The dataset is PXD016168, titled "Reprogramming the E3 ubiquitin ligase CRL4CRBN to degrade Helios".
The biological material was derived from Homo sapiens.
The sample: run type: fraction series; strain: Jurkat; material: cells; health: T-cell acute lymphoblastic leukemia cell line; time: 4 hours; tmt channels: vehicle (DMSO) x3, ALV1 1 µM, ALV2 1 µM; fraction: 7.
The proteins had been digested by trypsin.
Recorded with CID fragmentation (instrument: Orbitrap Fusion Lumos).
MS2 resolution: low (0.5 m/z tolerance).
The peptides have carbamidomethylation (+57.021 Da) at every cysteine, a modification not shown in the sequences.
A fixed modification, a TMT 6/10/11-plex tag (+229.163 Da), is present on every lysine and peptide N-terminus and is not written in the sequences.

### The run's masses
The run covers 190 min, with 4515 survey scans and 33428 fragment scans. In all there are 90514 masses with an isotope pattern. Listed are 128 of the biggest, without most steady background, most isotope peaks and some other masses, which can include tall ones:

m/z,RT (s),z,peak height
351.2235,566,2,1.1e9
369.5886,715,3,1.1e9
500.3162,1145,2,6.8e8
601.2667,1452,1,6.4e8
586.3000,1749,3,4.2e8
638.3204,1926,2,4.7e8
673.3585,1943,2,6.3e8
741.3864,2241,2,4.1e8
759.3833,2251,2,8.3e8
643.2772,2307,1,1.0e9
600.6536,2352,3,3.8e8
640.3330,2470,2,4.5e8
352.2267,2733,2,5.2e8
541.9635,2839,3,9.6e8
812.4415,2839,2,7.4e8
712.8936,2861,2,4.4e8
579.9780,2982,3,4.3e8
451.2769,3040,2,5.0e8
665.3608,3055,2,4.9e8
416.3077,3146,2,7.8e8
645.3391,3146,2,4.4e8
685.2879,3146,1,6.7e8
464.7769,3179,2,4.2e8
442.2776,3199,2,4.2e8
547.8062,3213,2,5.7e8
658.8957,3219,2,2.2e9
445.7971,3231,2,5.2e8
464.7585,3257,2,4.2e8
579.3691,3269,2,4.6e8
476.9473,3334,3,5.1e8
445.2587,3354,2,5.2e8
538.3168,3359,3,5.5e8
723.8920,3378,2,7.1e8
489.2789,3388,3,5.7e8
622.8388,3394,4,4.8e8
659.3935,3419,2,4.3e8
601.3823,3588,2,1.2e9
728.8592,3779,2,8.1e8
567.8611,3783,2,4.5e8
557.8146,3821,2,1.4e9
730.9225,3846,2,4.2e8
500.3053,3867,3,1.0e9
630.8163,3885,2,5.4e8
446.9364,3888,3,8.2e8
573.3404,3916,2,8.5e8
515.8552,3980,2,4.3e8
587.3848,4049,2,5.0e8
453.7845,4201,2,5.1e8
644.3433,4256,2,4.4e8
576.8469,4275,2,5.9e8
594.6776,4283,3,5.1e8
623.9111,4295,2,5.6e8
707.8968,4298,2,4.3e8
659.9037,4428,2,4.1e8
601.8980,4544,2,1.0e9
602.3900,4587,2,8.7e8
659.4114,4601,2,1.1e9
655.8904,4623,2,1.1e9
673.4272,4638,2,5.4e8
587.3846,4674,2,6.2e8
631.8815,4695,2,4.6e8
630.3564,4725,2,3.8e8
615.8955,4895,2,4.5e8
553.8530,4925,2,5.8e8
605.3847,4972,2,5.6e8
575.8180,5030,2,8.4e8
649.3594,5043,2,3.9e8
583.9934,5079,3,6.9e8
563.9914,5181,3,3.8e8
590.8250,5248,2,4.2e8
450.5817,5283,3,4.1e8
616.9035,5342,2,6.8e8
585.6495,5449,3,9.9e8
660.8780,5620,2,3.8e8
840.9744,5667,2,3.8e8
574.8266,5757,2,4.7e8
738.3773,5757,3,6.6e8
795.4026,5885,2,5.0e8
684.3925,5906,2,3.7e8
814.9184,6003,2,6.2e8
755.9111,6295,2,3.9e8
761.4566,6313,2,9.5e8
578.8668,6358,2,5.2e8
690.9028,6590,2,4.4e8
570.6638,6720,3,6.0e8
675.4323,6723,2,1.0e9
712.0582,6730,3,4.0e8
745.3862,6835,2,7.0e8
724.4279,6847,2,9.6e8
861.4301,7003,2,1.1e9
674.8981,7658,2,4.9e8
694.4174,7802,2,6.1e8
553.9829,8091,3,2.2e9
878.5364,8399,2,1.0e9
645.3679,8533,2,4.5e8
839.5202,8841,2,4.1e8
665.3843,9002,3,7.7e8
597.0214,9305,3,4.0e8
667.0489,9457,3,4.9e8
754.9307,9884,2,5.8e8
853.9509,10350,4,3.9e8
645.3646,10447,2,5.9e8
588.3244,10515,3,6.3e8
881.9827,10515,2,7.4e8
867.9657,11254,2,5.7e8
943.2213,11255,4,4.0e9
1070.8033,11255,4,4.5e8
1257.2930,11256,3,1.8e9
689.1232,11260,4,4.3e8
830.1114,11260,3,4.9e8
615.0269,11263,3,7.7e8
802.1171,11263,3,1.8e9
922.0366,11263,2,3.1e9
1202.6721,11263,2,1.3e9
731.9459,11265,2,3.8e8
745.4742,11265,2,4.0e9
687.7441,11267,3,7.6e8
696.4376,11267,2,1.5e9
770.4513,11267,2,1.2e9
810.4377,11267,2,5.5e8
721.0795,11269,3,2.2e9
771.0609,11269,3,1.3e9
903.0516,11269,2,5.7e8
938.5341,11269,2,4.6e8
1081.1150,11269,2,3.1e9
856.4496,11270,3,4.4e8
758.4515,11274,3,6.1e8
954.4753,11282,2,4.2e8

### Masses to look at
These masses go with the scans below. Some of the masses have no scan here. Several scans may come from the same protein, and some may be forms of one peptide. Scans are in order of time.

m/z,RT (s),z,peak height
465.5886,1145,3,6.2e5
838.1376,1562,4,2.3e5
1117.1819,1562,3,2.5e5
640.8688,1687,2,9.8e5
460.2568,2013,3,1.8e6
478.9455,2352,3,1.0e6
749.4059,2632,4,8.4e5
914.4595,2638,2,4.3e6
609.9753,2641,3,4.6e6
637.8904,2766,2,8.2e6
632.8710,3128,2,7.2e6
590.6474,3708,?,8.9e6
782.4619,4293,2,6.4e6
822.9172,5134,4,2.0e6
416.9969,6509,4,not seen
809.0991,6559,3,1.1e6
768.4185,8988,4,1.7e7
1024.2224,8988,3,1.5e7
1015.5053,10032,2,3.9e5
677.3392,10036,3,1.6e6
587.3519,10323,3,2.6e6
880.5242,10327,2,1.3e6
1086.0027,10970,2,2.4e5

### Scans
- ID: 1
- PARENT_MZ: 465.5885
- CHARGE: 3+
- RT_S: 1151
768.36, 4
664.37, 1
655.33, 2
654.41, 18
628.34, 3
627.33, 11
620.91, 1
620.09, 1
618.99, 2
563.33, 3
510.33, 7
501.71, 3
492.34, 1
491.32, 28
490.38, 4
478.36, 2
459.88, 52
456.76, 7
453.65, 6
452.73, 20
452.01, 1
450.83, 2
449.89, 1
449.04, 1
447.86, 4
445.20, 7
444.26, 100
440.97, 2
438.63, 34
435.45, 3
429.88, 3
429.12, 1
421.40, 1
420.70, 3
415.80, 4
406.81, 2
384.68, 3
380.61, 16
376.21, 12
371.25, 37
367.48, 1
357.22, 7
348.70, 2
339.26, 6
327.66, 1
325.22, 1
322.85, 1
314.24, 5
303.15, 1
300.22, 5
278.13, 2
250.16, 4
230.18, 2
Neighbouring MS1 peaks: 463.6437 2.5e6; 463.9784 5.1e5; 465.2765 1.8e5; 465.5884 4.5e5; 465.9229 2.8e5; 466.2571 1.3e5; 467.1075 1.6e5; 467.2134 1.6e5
Fragment matches:
459.88: precursor-H2O+++
371.25: b4++
491.32: y2
452.73: b5++
654.41: y3
376.21: y1
627.33: b3
510.33: b6++
314.24: b3++
768.36: y4
490.38: b2
384.68: y4++
628.34: b3 isotope
655.33: y3 isotope
492.34: y2 isotope
Best match: IM(ox)HNYDK
Match confidence: 95%

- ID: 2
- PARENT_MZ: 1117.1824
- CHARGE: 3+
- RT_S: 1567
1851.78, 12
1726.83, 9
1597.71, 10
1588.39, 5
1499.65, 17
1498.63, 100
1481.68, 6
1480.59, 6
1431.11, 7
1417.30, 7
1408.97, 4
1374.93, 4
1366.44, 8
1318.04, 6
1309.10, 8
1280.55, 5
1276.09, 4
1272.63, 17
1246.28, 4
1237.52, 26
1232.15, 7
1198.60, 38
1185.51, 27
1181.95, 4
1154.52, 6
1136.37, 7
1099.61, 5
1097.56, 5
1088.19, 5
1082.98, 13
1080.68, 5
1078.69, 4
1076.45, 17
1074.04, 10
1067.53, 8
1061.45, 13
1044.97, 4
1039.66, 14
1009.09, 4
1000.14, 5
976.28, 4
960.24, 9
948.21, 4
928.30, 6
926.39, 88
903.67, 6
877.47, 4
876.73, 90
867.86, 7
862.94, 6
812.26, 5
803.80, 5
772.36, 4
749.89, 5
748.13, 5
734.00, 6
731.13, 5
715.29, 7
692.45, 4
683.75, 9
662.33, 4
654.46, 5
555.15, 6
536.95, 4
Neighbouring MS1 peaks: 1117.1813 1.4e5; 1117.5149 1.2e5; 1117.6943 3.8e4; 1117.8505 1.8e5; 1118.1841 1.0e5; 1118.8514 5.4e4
Fragment matches:
1498.63: y14
876.73: b14++
926.39: b15++
1198.60: b9
1185.51: y11
1076.45: y20++
1499.65: y14 isotope
1272.63: y12
1039.66: b17++
1082.98: b18++
1061.45: b8
1851.78: b15
1597.71: y15
1074.04: b18-H2O++
683.75: b11++
960.24: y9
1726.83: y16
1366.44: b11 or b24++
1309.10: b23-H2O++
715.29: y6
1431.11: b25++
867.86: b14-H2O++
1480.59: y14-H2O
1481.68: y14-H2O isotope
1318.04: b23++
928.30: y17++
1280.55: b22-H2O++
1588.39: b28++
749.89: y14++
772.36: y7
662.33: b4
1246.28: b21++
Best match: SSEEVDGQHPAQEEVPESPQTSGPEAENR
Match confidence: 99%

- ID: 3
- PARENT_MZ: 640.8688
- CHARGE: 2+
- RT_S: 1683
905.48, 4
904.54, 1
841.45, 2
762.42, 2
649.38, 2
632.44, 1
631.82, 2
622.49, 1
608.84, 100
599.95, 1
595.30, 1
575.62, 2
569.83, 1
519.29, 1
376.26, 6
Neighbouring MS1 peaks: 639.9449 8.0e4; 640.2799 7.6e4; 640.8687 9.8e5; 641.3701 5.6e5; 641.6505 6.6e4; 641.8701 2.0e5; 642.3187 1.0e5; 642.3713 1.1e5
Fragment matches:
376.26: y1
905.48: b7
649.38: y4
631.82: precursor-H2O++
519.29: b3
Best match: M(ox)AAIGTDK
Match confidence: 55%
Next best: M(ox)AALGTDK 35%

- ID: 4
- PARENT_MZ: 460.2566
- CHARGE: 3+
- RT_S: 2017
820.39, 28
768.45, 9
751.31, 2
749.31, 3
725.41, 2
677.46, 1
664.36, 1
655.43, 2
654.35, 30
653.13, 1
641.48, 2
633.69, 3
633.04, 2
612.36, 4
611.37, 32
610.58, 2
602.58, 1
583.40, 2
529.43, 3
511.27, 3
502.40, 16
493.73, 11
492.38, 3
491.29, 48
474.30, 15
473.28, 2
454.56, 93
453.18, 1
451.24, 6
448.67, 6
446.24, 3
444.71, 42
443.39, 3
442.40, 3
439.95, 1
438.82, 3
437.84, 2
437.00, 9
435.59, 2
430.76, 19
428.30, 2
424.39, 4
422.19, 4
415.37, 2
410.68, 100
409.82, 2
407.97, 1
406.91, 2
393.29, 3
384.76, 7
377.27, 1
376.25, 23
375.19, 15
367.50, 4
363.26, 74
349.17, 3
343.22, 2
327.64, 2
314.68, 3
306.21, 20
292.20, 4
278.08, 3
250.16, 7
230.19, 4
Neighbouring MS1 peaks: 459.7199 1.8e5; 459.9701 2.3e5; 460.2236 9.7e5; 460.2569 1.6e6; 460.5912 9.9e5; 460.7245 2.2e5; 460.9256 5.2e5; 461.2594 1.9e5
Relative to scan 1, the neutral mass is about 16.00 Da lighter. The peaks in common include that scan's y1, y2, y3, y4 and y4++. Shifted by that mass, divided by the ion's charge: that scan's b2 to 474.30, b3 to 611.37, b3++ to 306.21, b4++ to 363.26, b5++ to 444.71.
Fragment matches:
454.56: precursor-H2O+++
363.26: b4++
491.29: y2
444.71: b5++
611.37: b3
654.35: y3
376.25: y1
306.21: b3++
502.40: b6++
474.30: b2
493.73: b6-NH3++ or b6-H2O++
768.45: y4
384.76: y4++
612.36: b3 isotope
446.24: a2
492.38: y2 isotope
327.64: y3++
583.40: a3
473.28: y2-H2O
655.43: y3 isotope
725.41: b4
377.27: y1 isotope
Best match: IMHNYDK
Match confidence: 99%

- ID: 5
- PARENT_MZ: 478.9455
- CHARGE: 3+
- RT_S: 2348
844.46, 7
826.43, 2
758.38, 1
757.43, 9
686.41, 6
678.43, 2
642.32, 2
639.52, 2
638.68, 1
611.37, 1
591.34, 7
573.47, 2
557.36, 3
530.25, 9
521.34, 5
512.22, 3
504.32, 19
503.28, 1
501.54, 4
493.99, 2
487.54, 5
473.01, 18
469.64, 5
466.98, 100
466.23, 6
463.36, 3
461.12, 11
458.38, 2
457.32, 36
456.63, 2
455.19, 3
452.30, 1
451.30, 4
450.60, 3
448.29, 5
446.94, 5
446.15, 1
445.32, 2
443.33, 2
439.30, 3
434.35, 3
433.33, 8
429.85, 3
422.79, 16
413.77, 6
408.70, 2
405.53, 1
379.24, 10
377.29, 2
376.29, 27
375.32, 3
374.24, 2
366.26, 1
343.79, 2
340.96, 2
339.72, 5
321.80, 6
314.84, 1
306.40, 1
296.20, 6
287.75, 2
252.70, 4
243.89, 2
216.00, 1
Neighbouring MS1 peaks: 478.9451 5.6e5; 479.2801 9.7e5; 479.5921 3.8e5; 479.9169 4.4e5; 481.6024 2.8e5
Fragment matches:
457.32: b7-H2O++
376.29: y1
504.32: y2
473.01: precursor-H2O+++
422.79: b6++
379.24: b5++
757.43: b5
530.25: b8++
591.34: y3
844.46: b6
686.41: b4
413.77: b6-H2O++
296.20: y3++
466.23: b7++
339.72: y4++
252.70: y2++
375.32: y5++
557.36: b3
678.43: y4
377.29: y1 isotope
758.38: b5 isotope
Best match: DIVEASSQK
Match confidence: 99%

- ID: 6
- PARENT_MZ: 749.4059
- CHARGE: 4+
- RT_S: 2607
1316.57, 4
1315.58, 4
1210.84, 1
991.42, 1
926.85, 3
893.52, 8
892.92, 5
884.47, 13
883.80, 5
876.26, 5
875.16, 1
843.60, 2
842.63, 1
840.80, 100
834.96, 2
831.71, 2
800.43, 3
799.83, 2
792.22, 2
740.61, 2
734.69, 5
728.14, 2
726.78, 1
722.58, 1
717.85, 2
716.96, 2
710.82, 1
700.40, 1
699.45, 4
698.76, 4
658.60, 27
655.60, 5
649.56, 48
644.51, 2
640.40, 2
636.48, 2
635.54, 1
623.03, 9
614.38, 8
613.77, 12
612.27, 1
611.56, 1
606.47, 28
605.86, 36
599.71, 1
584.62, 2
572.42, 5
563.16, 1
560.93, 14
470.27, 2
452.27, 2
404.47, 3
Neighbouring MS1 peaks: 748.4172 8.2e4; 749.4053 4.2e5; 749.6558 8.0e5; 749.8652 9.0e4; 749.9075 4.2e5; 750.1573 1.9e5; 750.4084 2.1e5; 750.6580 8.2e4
Fragment matches:
840.80: y12++
649.56: b10-H2O++
605.86: y7++
658.60: b10++
560.93: y12+++
613.77: b9-H2O++
623.03: b9++
892.92: b15++
572.42: b8++
734.69: y10++
876.26: y13++
1315.58: b10
1316.57: b10 isotope
926.85: y14++
792.22: y11++
843.60: b14++
831.71: y12-H2O++
Best match: DHTDQTSETAPDASVPPSVKPK
Match confidence: 99%

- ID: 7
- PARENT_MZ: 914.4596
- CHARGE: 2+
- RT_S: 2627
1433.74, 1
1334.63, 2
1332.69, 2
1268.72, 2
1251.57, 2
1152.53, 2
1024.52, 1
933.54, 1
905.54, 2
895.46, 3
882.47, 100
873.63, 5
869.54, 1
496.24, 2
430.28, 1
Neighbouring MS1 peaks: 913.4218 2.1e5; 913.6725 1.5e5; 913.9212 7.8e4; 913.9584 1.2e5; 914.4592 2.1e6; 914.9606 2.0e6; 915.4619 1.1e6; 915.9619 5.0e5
Fragment matches:
895.46: y8
1332.69: b10
1152.53: y10
496.24: y4
905.54: a6
1251.57: y11
430.28: b2
933.54: b6
1024.52: y9
Best match: TVM(ox)VQEGNVESAYR
Match confidence: 90%

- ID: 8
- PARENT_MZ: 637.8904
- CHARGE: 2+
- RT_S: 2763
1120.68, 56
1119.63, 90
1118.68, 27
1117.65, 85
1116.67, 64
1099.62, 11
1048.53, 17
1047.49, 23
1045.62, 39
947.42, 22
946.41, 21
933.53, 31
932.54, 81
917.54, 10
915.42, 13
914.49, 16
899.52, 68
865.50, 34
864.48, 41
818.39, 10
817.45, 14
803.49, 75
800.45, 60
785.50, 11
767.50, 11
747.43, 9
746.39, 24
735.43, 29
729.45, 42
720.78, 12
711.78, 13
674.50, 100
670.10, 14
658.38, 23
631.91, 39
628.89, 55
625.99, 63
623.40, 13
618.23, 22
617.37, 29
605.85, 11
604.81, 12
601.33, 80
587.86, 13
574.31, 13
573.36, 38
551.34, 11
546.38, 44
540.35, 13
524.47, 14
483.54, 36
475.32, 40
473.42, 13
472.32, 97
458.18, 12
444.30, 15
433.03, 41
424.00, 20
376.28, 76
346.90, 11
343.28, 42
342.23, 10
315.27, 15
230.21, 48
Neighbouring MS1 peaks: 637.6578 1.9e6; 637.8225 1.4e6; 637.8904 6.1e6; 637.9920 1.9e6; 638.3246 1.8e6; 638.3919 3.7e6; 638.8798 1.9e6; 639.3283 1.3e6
Fragment matches:
674.50: y5
472.32: b2
932.54: y7
601.33: b3
376.28: y1
803.49: y6
899.52: b7
800.45: b6
628.89: precursor-H2O++
546.38: y3
729.45: b5
343.28: b1
475.32: y2
573.36: a3
933.53: y7 isotope
617.37: y4
658.38: b4
914.49: y7-H2O
315.27: a1
444.30: a2
473.42: b2 isotope
785.50: y6-H2O
Best match: LEEGAAVK
Match confidence: 99%

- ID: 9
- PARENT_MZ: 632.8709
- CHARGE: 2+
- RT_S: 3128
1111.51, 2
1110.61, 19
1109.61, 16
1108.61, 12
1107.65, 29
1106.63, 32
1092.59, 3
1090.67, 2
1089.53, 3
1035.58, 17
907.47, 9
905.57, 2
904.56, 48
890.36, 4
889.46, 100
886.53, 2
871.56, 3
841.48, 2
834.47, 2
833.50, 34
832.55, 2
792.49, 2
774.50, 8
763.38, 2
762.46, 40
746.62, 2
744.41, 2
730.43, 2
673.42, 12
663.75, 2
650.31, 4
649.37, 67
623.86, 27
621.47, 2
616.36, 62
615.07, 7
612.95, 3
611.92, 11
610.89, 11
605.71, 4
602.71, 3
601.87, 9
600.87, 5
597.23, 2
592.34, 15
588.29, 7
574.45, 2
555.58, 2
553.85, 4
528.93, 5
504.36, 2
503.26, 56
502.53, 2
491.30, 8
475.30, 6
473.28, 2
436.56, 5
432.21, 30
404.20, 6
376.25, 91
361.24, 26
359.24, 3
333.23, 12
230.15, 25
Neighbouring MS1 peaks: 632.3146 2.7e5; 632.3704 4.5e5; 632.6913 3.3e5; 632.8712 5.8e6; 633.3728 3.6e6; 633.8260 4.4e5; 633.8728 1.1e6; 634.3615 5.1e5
Fragment matches:
889.46: b7
376.25: y1
649.37: y4
616.36: b4
503.26: b3
904.56: y7
762.46: y5
833.50: y6
432.21: b2
623.86: precursor-H2O++
361.24: b1
592.34: y3
673.42: b5
333.23: a1
491.30: y2
774.50: b6
475.30: a3
404.20: a2
890.36: b7 isotope
650.31: y4 isotope
871.56: b7-H2O
359.24: y1-NH3
834.47: y6 isotope
886.53: y7-H2O
763.38: y5 isotope
905.57: y7 isotope
504.36: b3 isotope
473.28: y2-H2O
744.41: y5-H2O
Best match: MAAIGTDK
Match confidence: 60%
Next best: MAALGTDK 40%

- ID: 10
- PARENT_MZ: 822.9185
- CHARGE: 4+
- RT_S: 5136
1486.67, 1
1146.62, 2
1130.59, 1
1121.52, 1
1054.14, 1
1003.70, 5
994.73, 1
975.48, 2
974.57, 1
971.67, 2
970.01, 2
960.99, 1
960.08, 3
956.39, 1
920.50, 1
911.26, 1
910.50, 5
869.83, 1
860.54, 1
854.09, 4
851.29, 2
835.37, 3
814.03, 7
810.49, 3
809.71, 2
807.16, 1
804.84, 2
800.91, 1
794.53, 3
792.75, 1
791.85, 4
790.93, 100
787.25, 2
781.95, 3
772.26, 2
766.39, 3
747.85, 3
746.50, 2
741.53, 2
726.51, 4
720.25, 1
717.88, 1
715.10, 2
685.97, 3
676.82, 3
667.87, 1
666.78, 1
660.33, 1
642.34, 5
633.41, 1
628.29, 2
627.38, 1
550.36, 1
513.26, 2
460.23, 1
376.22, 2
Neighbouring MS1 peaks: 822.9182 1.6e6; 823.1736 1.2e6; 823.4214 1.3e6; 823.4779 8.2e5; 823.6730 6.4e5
Fragment matches:
1003.70: y17++
854.09: y14++
960.08: y16++
685.97: b11++
835.37: b14++
975.48: b7
Best match: EDSVSLN(deam)GNHSVLSSTVTTSSTDLNHK
Match confidence: 85%
Next best: EDSVSLNGN(deam)HSVLSSTVTTSSTDLNHK 10%

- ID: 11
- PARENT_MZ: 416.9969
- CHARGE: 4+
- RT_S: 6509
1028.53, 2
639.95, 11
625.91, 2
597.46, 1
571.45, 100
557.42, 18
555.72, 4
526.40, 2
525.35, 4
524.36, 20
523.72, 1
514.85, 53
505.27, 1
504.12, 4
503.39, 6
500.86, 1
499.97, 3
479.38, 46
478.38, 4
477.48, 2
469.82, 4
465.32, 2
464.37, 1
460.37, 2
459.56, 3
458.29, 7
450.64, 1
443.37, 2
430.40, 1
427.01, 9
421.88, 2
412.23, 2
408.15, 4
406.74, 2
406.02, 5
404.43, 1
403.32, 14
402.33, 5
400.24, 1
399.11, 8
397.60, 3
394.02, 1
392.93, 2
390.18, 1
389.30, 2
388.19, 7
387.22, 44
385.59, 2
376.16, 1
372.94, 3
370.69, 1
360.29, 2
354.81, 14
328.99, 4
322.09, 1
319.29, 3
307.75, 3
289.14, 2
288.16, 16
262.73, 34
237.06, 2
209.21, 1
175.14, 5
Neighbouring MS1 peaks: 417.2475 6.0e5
Fragment matches:
571.45: b8++
514.85: b7++
479.38: b6++
387.22: y3
262.73: y4++
524.36: y4
288.16: y2
354.81: y6++
403.32: y7-H2O++ or y10+++
639.95: b9++
427.01: b9+++
458.29: b2
388.19: y3 isotope
175.14: y1
469.82: y8++
525.35: y4 isotope
319.29: y5++
412.23: y7++
1028.53: b7
Best match: LDRLDDAIHVLR
Match confidence: 99%

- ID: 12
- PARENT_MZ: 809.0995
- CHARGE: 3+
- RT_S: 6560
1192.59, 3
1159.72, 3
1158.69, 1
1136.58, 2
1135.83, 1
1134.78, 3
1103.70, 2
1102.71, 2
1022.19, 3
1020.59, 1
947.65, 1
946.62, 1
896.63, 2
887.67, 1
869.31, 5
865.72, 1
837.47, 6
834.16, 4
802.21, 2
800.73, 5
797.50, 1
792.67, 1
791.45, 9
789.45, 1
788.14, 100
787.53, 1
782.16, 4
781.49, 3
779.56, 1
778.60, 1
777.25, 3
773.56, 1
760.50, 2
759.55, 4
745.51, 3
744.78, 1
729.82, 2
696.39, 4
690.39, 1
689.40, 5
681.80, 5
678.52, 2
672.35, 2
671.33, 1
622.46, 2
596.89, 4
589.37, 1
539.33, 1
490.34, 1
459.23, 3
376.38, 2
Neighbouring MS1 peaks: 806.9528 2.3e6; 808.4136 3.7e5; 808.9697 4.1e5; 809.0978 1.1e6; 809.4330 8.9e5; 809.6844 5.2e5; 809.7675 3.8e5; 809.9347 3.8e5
Fragment matches:
689.40: b5
759.55: y5
834.16: b13++
760.50: y5 isotope
690.39: b5 isotope
Best match: SSLGDM(ox)FSPIRDDAVVNK
Match confidence: 90%

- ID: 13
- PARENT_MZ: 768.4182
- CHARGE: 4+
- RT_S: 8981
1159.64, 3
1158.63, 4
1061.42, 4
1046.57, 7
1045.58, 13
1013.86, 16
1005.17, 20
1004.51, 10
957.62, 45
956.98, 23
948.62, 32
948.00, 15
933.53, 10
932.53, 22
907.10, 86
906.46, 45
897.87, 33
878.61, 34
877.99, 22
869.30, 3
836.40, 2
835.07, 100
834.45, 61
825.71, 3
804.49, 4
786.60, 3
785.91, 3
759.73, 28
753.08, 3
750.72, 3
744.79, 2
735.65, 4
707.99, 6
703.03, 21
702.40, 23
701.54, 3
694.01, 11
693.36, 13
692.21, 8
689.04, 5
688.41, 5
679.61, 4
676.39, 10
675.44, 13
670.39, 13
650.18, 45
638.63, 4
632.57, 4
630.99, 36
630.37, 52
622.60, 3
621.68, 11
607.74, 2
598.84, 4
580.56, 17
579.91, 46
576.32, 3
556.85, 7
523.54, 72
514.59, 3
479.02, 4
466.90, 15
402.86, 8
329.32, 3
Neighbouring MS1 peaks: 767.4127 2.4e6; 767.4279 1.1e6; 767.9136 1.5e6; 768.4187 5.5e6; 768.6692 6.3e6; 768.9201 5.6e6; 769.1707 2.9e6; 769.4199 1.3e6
Fragment matches:
834.45: y13++
906.46: y15++
702.40: b11++
956.98: y16++
877.99: y14++
932.53: b6
1013.86: y17++
466.90: b6++
948.00: y16-H2O++
675.44: b4
1045.58: b7
933.53: b6 isotope
1004.51: y17-H2O++
692.21: y10++
1046.57: b7 isotope
735.65: y11++
479.02: y6++
1158.63: b8
804.49: b5
576.32: b3
785.91: y12++
1159.64: b8 isotope
Best match: NMTVEQLLTGSPTSPTVEPEKPTR
Match confidence: 99%

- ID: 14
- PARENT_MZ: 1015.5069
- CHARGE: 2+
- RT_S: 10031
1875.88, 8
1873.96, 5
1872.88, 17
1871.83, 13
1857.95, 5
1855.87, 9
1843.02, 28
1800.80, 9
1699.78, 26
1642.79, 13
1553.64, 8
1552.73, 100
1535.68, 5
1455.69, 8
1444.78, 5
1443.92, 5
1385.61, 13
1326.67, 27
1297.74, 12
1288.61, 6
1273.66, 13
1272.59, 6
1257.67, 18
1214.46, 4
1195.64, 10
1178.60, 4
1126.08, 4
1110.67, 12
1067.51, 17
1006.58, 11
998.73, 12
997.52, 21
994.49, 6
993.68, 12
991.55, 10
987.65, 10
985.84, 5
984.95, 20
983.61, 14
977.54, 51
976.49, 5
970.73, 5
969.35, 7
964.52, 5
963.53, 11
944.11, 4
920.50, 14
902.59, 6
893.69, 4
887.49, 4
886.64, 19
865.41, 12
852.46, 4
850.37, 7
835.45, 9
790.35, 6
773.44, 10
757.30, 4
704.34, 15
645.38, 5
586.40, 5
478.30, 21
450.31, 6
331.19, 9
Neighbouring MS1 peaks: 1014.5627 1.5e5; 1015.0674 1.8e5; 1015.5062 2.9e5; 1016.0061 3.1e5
Fragment matches:
1552.73: y12
1326.67: y10
1699.78: y13
478.30: b2
1257.67: b8
1067.51: y8
704.34: b4
920.50: y7
1642.79: b11
1385.61: b9
1110.67: b7
1006.58: precursor-H2O++
963.53: b6
1195.64: y9
773.44: y6
835.45: b5
1855.87: b13
331.19: b1
1455.69: y11
1553.64: y12 isotope
850.37: y13++
450.31: a2
902.59: y7-H2O
964.52: b6 isotope
645.38: y5
1535.68: y12-NH3
1178.60: y9-NH3
Best match: TFPEMQFFQQENVR
Match confidence: 99%

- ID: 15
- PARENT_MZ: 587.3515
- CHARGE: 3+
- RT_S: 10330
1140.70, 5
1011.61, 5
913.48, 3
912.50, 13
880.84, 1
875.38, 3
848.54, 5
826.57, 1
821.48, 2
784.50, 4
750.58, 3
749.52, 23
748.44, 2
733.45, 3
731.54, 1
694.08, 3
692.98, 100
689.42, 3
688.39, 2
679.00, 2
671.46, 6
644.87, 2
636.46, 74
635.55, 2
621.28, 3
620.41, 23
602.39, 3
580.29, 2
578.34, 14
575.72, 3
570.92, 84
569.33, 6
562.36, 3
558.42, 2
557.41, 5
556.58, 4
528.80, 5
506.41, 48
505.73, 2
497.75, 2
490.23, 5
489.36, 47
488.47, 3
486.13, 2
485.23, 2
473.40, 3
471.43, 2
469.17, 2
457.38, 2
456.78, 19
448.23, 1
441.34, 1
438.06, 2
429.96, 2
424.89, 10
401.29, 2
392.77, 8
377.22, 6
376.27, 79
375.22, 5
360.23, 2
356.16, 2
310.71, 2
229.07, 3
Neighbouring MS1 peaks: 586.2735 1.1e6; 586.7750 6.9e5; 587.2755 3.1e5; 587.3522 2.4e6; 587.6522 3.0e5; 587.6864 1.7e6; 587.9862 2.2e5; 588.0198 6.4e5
Fragment matches:
692.98: b10++
570.92: b8++
376.27: y1
636.46: b9++
506.41: b7++
489.36: y2
749.52: y4
620.41: y3
456.78: b6++
912.50: b6
424.89: y5++
392.77: b5++
377.22: y1 isotope
671.46: b4
848.54: y5
557.41: b3
1140.70: b8
375.22: y4++
490.23: y2 isotope
1011.61: b7
784.50: b5
621.28: y3 isotope
750.58: y4 isotope
913.48: b6 isotope
471.43: y2-H2O
558.42: b3 isotope
Best match: DIVNLQVEMIK
Match confidence: 99%

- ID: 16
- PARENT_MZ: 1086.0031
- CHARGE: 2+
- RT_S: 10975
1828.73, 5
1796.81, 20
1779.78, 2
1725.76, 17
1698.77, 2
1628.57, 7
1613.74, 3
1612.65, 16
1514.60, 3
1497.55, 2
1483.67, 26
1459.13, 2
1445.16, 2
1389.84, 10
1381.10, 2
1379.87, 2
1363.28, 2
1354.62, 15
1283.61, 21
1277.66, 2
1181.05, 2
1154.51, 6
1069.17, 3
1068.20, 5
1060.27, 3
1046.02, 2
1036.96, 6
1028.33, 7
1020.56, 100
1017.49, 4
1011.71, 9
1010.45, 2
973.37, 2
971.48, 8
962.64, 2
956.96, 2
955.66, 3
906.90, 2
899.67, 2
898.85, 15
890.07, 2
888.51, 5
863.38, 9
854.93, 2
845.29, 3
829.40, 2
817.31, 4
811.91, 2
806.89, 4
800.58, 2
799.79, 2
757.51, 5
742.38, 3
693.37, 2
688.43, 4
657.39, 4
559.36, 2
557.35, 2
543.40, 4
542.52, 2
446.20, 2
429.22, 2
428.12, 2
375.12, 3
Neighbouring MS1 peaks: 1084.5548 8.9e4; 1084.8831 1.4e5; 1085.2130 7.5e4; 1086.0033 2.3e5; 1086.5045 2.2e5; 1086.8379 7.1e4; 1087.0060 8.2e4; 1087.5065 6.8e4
Fragment matches:
1020.56: b17++
1483.67: b12
1283.61: b10
1796.81: b15
1725.76: b14
1612.65: b13
1354.62: b11
1628.57: y15
1154.51: b9
888.51: y8
1828.73: y17
1017.49: y9
817.31: y7
657.39: b4
543.40: b3
688.43: y6
1514.60: y14
1613.74: b13 isotope
375.12: y3
446.20: y4
1698.77: b15-H3PO4
428.12: y4-H2O
559.36: y5
1779.78: b15-NH3
Best match: ITVNGDS(ph)SAEAEELANEI
Match confidence: 50%
Next best: ITVNGDSS(ph)AEAEELANEI 45%

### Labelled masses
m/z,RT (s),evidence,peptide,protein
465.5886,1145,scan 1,IM(ox)HNYDK,PIK3R1
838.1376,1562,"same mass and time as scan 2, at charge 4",SSEEVDGQHPAQEEVPESPQTSGPEAENR,RCSD1
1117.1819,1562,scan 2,SSEEVDGQHPAQEEVPESPQTSGPEAENR,RCSD1
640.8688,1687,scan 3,M(ox)AAIGTDK (I or L uncertain),TCF12 (or a close relative)
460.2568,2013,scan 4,IMHNYDK,PIK3R1
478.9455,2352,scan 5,DIVEASSQK,CMTR1
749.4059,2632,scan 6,DHTDQTSETAPDASVPPSVKPK,UBE2O
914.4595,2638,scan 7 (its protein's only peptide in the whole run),TVM(ox)VQEGNVESAYR,MRPS21 (rests on one peptide)
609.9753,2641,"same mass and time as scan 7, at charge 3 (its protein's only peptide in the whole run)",TVM(ox)VQEGNVESAYR,MRPS21 (rests on one peptide)
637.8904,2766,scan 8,LEEGAAVK,RCSD1
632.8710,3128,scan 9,MAAIGTDK (I or L uncertain),TCF12 (or a close relative)
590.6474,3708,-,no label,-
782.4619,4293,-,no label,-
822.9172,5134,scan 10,EDSVSLN(deam)GNHSVLSSTVTTSSTDLNHK (site uncertain),TCF12
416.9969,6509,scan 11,LDRLDDAIHVLR,TCF12
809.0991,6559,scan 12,SSLGDM(ox)FSPIRDDAVVNK,NEDD1
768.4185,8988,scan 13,NMTVEQLLTGSPTSPTVEPEKPTR,UBE2O
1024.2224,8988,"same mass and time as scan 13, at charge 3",NMTVEQLLTGSPTSPTVEPEKPTR,UBE2O
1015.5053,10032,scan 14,TFPEMQFFQQENVR,TBC1D5
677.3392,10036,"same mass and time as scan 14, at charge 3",TFPEMQFFQQENVR,TBC1D5
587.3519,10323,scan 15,DIVNLQVEMIK,NEDD1
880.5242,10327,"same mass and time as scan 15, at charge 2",DIVNLQVEMIK,NEDD1
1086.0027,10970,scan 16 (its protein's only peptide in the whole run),ITVNGDS(ph)SAEAEELANEI (site uncertain),NAA15 (rests on one peptide)

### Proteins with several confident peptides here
- Scans 2 and 8: 2 peptides of CapZ-interacting protein (RCSD1, Q6JBY9). These scans cover residues 267-295 and 339-346 of its 416 residues.
- Scans 3, 9, 10 and 11: 3 peptides of Transcription factor 12 (TCF12, Q99081). These scans cover residues 8-15, 404-415 and 471-497 of its 682 residues. 1 of the peptides could also come from a close relative.
- Scans 6 and 13: 2 peptides of (E3-independent) E2 ubiquitin-conjugating enzyme (UBE2O, Q9C0C9). These scans cover residues 826-849 and 1214-1235 of its 1292 residues.
- Scans 12 and 15: 2 peptides of Protein NEDD1 (NEDD1, Q8NHV4). These scans cover residues 404-421 and 610-620 of its 660 residues.